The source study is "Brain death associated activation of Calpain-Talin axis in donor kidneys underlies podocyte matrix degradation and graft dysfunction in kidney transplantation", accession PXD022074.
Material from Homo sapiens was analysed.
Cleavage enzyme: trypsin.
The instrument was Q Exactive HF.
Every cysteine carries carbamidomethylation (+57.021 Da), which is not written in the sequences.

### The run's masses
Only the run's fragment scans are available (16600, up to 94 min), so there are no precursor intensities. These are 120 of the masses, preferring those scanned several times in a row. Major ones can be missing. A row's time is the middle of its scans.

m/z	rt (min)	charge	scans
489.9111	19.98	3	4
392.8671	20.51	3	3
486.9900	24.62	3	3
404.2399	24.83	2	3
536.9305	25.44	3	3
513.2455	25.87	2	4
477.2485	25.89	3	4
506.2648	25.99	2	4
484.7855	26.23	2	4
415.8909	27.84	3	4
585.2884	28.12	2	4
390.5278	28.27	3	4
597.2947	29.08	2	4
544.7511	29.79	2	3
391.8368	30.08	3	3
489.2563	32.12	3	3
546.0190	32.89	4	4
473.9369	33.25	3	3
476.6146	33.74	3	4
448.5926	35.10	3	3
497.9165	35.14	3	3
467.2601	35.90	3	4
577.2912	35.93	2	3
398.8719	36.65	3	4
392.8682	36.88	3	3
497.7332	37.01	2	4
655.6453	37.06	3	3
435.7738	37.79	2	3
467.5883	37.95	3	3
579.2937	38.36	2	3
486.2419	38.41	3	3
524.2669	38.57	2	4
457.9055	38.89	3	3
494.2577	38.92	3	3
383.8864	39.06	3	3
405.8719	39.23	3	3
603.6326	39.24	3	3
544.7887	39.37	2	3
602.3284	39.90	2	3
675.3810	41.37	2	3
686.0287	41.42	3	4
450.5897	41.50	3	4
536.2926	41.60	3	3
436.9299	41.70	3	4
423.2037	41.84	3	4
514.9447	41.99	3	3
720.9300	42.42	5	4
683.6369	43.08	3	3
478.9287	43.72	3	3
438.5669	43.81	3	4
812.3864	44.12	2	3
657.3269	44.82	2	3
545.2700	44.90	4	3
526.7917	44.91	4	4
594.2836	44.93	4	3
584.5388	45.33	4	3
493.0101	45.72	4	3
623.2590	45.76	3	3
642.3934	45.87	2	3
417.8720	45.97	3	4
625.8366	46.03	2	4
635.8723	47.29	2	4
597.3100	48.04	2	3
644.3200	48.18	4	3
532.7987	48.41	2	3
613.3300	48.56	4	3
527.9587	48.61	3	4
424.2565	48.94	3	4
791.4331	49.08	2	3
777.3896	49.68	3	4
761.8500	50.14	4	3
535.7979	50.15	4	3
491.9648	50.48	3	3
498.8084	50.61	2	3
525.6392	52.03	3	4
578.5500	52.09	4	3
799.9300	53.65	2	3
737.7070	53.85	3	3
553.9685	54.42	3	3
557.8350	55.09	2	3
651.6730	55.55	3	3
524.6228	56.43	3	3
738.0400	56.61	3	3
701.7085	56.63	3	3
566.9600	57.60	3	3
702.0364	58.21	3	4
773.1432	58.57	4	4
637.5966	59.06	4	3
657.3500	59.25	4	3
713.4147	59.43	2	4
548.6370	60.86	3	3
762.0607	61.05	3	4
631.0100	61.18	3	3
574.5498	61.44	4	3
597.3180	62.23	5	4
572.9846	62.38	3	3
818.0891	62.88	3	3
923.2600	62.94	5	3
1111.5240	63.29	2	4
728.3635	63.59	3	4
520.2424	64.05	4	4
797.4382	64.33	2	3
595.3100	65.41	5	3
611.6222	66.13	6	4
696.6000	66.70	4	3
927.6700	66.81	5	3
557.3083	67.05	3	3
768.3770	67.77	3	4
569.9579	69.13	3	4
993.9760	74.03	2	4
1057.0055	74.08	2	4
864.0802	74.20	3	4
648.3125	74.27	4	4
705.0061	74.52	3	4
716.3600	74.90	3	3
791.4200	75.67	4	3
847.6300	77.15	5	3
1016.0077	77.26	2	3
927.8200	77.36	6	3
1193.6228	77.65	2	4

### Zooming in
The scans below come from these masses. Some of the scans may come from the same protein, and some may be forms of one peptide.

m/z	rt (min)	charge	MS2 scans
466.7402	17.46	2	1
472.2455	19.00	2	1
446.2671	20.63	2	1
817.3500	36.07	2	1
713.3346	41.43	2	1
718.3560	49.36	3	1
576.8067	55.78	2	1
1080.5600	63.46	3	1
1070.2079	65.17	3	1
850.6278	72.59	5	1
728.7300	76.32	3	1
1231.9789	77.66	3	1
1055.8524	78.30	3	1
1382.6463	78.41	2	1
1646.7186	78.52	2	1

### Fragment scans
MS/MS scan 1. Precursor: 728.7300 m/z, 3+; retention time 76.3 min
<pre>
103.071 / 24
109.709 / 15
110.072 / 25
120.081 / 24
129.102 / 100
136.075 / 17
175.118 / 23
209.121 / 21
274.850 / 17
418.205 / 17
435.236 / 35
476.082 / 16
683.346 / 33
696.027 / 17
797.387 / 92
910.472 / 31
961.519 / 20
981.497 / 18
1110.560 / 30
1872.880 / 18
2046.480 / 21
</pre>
Peaks accounted for:
175.118 y1
435.236 y3
683.346 y5
797.387 y6
910.472 y7
981.497 y8
1110.560 y9
961.519 b8
418.205 y3-NH3
120.081 imm F
136.075 imm Y
Putative peptide: KFTKVEDIIEAINTFPYR
Match probability: 0.90
Alternative assignments: none
Protein: Collagen alpha-1(XII) chain (COL12A1, Q99715)

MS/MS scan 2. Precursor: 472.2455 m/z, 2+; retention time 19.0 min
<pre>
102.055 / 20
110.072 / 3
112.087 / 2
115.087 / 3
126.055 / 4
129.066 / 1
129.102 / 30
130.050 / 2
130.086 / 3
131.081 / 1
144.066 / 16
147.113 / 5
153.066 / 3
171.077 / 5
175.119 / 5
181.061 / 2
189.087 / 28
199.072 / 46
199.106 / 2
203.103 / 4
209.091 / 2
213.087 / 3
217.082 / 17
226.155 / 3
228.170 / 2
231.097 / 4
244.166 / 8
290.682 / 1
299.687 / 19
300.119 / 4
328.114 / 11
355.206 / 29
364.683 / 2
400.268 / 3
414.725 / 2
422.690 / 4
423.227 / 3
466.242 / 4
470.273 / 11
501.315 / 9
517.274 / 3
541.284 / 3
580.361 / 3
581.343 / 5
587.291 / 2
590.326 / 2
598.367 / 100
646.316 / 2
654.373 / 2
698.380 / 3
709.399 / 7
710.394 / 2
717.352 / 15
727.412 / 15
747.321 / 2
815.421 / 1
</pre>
Peaks accounted for:
147.113 y1
244.166 y2
400.268 y3
501.315 y4
598.367 y5
299.687 y5^2+
727.412 y6
217.082 b2
129.102 y1-H2O
130.086 y1-NH3
226.155 y2-H2O
580.361 y5-H2O
581.343 y5-NH3
290.682 y5-H2O^2+
709.399 y6-H2O
355.206 y6-H2O^2+
199.072 b2-H2O
328.114 b3-H2O
189.087 a2
199.106 internal PT
203.103 internal TE-CO
213.087 internal TE-H2O
231.097 internal TE
102.055 imm E
112.087 imm R-NH3
Putative peptide: DTEPTRPK
Match probability: 0.99
Alternative assignments: none
Protein: Collagen alpha-1(XII) chain (COL12A1, Q99715)

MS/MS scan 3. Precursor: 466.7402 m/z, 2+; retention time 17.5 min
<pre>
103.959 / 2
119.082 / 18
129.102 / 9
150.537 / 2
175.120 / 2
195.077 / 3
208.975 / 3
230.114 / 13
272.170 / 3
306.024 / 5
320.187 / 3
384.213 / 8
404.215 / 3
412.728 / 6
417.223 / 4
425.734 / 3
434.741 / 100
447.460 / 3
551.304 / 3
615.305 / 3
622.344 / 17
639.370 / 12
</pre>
Peaks accounted for:
175.120 y1
272.170 y2
230.114 b2
615.305 y5-NH3
639.370 y6-CH4SO
434.741 parent-CH4SO^2+
Putative peptide: TQAGM[Oxidation]RPR
Match probability: 0.90
Alternative assignments: none
Protein: Collagen alpha-1(XII) chain (COL12A1, Q99715)

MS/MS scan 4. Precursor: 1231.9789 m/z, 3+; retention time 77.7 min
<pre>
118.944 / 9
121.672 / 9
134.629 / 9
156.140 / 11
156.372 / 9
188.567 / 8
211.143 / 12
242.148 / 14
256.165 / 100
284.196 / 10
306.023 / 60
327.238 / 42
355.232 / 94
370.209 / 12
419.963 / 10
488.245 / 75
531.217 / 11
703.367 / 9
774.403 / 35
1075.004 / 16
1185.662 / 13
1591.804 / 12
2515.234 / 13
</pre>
Peaks accounted for:
488.245 y4
703.367 y6
774.403 y7
1185.662 y11
1591.804 y14
256.165 b3
355.232 b4
327.238 a4
242.148 internal IQ
284.196 internal ALV
370.209 internal IQQ
Putative peptide: AALVIQQSGFSVFVVGVADVDYNELANIASKPSER
Match probability: 0.60
Alternative assignments: none
Protein: Collagen alpha-1(XII) chain (COL12A1, Q99715), if the peptide is right

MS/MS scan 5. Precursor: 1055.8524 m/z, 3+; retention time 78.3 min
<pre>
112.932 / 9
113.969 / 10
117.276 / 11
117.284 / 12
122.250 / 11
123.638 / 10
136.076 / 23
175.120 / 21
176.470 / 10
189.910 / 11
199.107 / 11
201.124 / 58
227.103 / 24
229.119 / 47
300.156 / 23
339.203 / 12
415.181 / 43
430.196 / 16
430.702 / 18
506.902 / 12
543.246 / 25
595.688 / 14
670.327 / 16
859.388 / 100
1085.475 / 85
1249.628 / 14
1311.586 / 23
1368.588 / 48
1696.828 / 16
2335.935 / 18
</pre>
Peaks accounted for:
175.120 y1
859.388 y8
430.196 y8^2+
1085.475 y10
543.246 y10^2+
1311.586 y12
1368.588 y13
229.119 b2
300.156 b3
415.181 b4
201.124 a2
199.107 internal PE-CO
227.103 internal PE
136.076 imm Y
430.702 y8^2+ iso1
Putative peptide: DLADLAAYTALKFYLQGPEPEPGQGTEDR
Match probability: 0.90
Alternative assignments: none
Protein: Laminin subunit alpha-5 (LAMA5, O15230)

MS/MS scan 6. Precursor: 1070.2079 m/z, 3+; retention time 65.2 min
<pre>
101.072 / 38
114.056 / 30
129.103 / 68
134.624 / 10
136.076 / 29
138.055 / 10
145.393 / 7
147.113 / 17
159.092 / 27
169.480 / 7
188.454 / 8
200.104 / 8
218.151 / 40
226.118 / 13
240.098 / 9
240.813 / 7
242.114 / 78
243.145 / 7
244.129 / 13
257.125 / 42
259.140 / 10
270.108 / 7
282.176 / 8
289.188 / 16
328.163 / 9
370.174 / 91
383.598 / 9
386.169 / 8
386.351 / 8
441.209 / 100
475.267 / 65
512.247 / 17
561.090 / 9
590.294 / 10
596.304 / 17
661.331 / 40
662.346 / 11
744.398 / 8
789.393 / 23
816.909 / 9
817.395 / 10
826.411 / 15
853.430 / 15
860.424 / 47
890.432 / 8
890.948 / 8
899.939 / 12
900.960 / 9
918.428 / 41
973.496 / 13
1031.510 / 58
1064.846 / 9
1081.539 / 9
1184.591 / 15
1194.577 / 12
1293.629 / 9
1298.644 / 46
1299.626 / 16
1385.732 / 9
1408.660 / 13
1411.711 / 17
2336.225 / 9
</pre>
Peaks accounted for:
147.113 y1
218.151 y2
289.188 y3
475.267 y4
590.294 y5
661.331 y6
789.393 y7
860.424 y8
973.496 y9
1184.591 y11
1298.644 y12
1411.711 y13
900.960 y16^2+
114.056 b1
242.114 b2
370.174 b3
441.209 b4
512.247 b5
918.428 b8
1031.510 b9
1194.577 b10
1293.629 b11
1408.660 b12
129.103 y1-H2O
816.909 b14-H2O^2+
817.395 b14-NH3^2+
890.432 b15-H2O^2+
890.948 b15-NH3^2+
200.104 internal QA
243.145 internal KN
244.129 internal DK
257.125 internal QQ
328.163 internal QQA
386.169 internal QAAD
596.304 internal PLAQAD
101.072 imm Q
136.076 imm Y
159.092 imm W
Putative peptide: [Acetyl]-AQQAADKYLYVDKNFINNPLAQADWAAK
Match probability: 0.99
Alternative assignments: none
Protein: Myosin-9 (MYH9, P35579)

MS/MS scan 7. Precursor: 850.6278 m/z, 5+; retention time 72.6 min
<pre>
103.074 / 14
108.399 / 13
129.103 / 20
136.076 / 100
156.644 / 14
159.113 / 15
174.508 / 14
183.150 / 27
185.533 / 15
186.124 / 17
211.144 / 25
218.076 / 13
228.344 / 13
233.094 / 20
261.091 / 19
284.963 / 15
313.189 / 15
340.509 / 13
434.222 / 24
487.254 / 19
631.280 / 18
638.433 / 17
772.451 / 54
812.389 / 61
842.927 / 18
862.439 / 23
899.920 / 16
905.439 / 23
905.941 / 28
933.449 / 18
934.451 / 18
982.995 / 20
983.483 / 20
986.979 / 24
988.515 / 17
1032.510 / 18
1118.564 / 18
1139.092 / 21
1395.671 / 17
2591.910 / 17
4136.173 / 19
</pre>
Peaks accounted for:
434.222 y4
772.451 y7
988.515 y9
1395.671 y12
812.389 y14^2+
905.439 y16^2+
986.979 y17^2+
261.091 b2
1118.564 b10
933.449 b16^2+
982.995 b17^2+
1139.092 b20^2+
129.103 y1-H2O
631.280 b6-H2O
842.927 b15-H2O^2+
233.094 a2
183.150 internal PL-CO
186.124 internal KG
211.144 internal PL
313.189 internal VVN
136.076 imm Y
905.941 y16^2+ iso1
Putative peptide: METSTVLKDLKPETEYVVNVYSVVEDEYSEPLKGTEK
Match probability: 0.90
Alternative assignments: none
Protein: Collagen alpha-1(XII) chain (COL12A1, Q99715)

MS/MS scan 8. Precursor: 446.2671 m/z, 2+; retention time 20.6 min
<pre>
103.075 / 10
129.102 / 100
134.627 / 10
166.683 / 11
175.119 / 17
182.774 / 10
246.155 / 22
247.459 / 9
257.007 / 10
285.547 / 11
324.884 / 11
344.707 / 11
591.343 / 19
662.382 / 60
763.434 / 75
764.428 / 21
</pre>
Peaks accounted for:
175.119 y1
591.343 y5
662.382 y6
763.434 y7
Putative peptide: KTATITTR
Match probability: 0.99
Alternative assignments: none
Protein: E3 ubiquitin-protein ligase UBR4 (UBR4, Q5T4S7)

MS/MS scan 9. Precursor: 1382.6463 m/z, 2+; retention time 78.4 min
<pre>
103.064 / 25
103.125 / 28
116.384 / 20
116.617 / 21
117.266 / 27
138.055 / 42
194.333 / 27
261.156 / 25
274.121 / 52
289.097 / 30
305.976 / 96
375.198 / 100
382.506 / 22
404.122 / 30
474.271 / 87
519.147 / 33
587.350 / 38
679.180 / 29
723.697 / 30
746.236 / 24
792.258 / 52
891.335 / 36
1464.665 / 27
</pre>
Peaks accounted for:
261.156 y2
375.198 y3
474.271 y4
587.350 y5
274.121 b2
792.258 b6
404.122 internal CQD
519.147 internal QDCD
Putative peptide: ICQDCDLVALLEDDSGMELLVNNK
Match probability: 0.90
Alternative assignments: none
Protein: E3 ubiquitin-protein ligase UBR4 (UBR4, Q5T4S7)

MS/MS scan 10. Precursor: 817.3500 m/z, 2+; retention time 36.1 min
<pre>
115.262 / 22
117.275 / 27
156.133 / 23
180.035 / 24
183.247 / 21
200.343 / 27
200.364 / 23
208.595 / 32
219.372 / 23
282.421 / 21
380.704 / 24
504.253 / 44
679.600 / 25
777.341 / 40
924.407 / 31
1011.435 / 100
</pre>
Peaks accounted for:
504.253 y6
777.341 y9
924.407 y10
1011.435 y11
Putative peptide: FAM[Oxidation]EQSFSADTGGGGR
Match probability: 0.90
Alternative assignments: none
Protein: E3 ubiquitin-protein ligase UBR4 (UBR4, Q5T4S7)

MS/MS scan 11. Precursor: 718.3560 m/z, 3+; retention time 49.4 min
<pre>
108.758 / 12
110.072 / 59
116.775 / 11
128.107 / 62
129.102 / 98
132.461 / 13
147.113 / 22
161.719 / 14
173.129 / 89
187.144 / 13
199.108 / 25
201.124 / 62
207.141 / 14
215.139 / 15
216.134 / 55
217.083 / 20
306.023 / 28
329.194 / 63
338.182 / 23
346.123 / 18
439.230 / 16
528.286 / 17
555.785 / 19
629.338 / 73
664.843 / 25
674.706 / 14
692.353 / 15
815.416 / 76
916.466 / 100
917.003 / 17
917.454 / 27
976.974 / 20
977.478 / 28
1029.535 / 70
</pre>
Peaks accounted for:
329.194 y3
528.286 y5
629.338 y6
815.416 y7
916.466 y8
976.974 y17^2+
201.124 b2
173.129 a2
187.144 internal IT-CO
215.139 internal IT
217.083 internal TD
346.123 internal TDE
977.478 y17^2+ iso1
Putative peptide: VTDETTDSFKITWTQAPGR
Match probability: 0.90
Alternative assignments: none
Protein: Collagen alpha-1(XII) chain (COL12A1, Q99715)

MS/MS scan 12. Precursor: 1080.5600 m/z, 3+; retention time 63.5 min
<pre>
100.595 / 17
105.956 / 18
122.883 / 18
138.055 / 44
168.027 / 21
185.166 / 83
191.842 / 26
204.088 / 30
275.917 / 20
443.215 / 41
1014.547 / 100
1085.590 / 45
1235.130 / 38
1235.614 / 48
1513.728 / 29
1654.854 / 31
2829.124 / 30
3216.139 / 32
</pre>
Peaks accounted for:
1014.547 y9
1085.590 y10
1235.130 y23^2+
443.215 b4
185.166 a2
Putative peptide: IVDDLTINLCNSVKGPGDLEAPSNLVISER at M+1
Match probability: 0.40
Alternative assignments: IVDDLTIN[Deamidated]LCNSVKGPGDLEAPSNLVISER - 0.10; IVDDLTINLCN[Deamidated]SVKGPGDLEAPSNLVISER - 0.10
Protein: Collagen alpha-1(XII) chain (COL12A1, Q99715), if the peptide is right

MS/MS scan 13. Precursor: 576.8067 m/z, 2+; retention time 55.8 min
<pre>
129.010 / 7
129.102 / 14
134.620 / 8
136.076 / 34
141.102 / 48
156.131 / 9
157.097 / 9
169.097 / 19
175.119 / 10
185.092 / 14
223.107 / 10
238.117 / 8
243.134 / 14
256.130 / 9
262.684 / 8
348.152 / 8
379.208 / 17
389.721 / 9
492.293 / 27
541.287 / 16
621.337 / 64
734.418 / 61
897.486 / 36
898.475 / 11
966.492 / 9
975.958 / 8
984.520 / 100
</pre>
Peaks accounted for:
175.119 y1
379.208 y3
492.293 y4
621.337 y5
734.418 y6
897.486 y7
984.520 y8
541.287 y9^2+
169.097 b2
256.130 b3
238.117 b3-H2O
141.102 a2
157.097 internal PS-CO
185.092 internal PS
243.134 internal IE
136.076 imm Y
Putative peptide: APSYIEIFGR
Match probability: 0.99
Alternative assignments: none
Protein: E3 ubiquitin-protein ligase UBR4 (UBR4, Q5T4S7)

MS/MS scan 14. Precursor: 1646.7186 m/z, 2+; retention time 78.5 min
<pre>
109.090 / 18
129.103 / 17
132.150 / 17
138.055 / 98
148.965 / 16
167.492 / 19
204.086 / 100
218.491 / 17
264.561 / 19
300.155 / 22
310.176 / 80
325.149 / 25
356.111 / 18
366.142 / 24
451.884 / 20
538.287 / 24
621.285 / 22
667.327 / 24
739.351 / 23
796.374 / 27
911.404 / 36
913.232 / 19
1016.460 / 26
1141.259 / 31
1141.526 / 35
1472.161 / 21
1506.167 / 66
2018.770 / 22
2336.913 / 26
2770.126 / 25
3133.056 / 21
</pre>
Peaks accounted for:
310.176 y2
538.287 y4
667.327 y5
796.374 y6
911.404 y7
129.103 y1-H2O
Putative peptide: GLLGDATEEFIESLDSTTDEEEDEEEVYK
Match probability: 0.60
Alternative assignments: none
Protein: E3 ubiquitin-protein ligase UBR4 (UBR4, Q5T4S7), if the peptide is right

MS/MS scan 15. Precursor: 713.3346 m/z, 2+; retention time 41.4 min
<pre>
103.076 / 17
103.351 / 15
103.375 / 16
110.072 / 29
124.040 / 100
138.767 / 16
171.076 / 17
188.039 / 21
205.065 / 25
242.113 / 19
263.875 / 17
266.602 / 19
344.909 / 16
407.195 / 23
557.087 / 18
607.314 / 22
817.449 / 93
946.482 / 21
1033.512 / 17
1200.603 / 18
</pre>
Peaks accounted for:
407.195 y3
607.314 y5
817.449 y7
946.482 y8
1033.512 y9
205.065 b2
242.113 b3-CH4SO
Putative peptide: GM[Oxidation]TSSEPISIMEK
Match probability: 0.99
Alternative assignments: none
Protein: Collagen alpha-1(XII) chain (COL12A1, Q99715)

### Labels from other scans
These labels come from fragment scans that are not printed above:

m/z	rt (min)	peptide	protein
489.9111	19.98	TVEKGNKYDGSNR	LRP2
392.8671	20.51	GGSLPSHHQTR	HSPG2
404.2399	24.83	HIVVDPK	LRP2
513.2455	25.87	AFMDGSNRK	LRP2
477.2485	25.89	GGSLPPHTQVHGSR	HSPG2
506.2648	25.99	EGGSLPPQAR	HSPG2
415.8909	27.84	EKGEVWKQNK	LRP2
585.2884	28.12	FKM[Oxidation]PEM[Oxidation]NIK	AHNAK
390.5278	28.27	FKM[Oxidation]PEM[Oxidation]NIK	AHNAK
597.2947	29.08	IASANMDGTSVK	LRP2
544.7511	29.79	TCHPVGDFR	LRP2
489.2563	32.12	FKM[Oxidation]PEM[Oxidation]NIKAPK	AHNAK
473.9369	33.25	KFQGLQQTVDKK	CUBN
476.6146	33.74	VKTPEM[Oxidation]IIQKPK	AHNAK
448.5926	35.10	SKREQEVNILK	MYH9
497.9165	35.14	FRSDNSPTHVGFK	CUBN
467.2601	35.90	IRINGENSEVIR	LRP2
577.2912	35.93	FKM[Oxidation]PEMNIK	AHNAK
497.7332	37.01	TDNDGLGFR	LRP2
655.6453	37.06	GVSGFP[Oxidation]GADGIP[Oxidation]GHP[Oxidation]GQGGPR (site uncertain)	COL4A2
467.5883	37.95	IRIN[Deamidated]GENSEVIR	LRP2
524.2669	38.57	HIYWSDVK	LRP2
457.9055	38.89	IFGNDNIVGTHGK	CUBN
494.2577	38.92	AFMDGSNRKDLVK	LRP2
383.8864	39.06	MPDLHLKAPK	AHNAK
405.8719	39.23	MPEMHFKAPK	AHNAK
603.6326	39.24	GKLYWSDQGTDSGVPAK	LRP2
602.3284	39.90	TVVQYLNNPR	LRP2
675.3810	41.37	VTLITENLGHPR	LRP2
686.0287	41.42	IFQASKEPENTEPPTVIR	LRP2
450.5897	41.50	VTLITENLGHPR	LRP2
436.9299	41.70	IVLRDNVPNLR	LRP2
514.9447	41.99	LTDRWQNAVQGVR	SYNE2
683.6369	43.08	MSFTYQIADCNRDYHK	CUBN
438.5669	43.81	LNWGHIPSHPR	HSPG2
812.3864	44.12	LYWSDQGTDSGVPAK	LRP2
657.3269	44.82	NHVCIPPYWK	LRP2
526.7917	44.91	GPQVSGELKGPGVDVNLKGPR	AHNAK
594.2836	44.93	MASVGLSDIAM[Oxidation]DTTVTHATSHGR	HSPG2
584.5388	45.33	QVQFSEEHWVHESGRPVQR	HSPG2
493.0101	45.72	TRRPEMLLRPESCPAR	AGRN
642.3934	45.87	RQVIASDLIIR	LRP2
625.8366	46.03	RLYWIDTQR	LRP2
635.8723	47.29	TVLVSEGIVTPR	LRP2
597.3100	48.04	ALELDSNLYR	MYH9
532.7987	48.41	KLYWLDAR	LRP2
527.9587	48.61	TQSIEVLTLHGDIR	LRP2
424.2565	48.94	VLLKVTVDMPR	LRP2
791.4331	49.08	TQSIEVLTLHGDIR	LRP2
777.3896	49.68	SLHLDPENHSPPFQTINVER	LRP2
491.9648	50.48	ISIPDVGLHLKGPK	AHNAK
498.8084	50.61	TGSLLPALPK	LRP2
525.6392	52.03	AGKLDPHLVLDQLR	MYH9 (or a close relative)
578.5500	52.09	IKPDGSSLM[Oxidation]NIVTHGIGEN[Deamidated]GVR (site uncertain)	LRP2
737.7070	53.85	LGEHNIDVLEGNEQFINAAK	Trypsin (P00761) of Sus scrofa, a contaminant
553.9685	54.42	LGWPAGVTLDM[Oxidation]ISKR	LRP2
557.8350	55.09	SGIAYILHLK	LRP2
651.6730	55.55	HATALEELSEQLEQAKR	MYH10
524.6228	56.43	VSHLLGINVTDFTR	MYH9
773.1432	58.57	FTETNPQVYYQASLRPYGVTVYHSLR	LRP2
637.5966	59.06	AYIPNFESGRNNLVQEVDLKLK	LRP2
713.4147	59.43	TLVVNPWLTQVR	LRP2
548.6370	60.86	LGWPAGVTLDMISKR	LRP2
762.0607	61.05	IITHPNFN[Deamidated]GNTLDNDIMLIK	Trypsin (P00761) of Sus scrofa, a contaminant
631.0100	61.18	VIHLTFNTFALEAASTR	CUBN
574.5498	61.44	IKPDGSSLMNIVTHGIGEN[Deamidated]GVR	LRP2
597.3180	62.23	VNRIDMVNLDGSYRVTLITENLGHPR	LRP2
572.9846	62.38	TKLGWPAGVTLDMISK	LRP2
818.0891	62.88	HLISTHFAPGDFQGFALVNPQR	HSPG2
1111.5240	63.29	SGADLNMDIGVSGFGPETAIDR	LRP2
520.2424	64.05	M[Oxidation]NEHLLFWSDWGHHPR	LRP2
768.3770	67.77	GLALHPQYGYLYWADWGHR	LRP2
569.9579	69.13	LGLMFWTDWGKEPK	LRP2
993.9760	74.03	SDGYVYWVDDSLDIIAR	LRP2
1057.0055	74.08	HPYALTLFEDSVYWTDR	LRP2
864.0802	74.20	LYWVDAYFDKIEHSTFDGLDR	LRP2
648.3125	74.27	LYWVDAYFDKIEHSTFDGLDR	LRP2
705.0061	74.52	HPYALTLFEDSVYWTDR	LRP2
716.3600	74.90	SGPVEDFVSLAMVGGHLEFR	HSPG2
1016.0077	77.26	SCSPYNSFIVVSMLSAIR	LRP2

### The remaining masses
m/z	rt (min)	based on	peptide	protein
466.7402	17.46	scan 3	TQAGM[Oxidation]RPR	COL12A1
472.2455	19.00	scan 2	DTEPTRPK	COL12A1
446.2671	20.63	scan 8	KTATITTR	UBR4
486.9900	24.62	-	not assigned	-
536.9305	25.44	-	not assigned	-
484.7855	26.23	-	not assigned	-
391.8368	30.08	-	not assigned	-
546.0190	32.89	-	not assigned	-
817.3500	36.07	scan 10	FAM[Oxidation]EQSFSADTGGGGR	UBR4
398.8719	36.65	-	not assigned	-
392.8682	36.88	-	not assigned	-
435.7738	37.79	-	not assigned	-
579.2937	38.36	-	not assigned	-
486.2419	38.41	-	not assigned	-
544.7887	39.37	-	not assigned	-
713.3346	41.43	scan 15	GM[Oxidation]TSSEPISIMEK	COL12A1
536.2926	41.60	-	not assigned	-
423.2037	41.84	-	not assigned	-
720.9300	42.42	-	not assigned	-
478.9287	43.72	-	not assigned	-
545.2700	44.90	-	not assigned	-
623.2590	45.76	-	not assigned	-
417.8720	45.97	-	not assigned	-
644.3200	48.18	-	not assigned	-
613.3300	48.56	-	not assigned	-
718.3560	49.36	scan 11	VTDETTDSFKITWTQAPGR	COL12A1
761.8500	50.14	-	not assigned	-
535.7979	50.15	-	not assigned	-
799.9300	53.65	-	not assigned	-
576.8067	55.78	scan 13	APSYIEIFGR	UBR4
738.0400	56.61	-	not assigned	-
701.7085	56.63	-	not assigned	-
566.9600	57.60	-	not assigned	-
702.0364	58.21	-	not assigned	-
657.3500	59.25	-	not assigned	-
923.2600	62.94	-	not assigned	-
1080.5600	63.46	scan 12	IVDDLTINLCNSVKGPGDLEAPSNLVISER at M+1 (only a guess)	COL12A1, if the peptide is right
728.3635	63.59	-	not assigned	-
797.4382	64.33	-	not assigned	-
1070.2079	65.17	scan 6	[Acetyl]-AQQAADKYLYVDKNFINNPLAQADWAAK	MYH9
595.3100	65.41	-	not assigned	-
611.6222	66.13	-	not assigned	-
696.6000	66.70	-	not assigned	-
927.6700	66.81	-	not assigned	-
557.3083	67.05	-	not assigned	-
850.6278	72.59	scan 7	METSTVLKDLKPETEYVVNVYSVVEDEYSEPLKGTEK	COL12A1
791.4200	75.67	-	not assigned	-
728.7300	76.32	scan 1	KFTKVEDIIEAINTFPYR	COL12A1
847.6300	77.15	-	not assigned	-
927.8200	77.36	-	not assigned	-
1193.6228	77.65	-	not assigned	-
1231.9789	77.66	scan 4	AALVIQQSGFSVFVVGVADVDYNELANIASKPSER (uncertain)	COL12A1, if the peptide is right
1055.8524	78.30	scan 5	DLADLAAYTALKFYLQGPEPEPGQGTEDR	LAMA5
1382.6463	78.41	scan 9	ICQDCDLVALLEDDSGMELLVNNK	UBR4
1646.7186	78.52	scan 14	GLLGDATEEFIESLDSTTDEEEDEEEVYK (uncertain)	UBR4, if the peptide is right

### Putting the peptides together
- Scans 1, 2, 3, 7, 11 and 15: 6 peptides of Collagen alpha-1(XII) chain (COL12A1, Q99715). These scans cover residues 409-421, 496-513, 731-749, 1292-1299, 1435-1471 and 1512-1519 of its 3063 residues. Scans 4 and 12 may belong here too.
- Scans 8, 9, 10 and 13: 4 peptides of E3 ubiquitin-protein ligase UBR4 (UBR4, Q5T4S7). These scans cover residues 2273-2280, 2364-2373, 4390-4413 and 4968-4983 of its 5183 residues. Scan 14 may belong here too.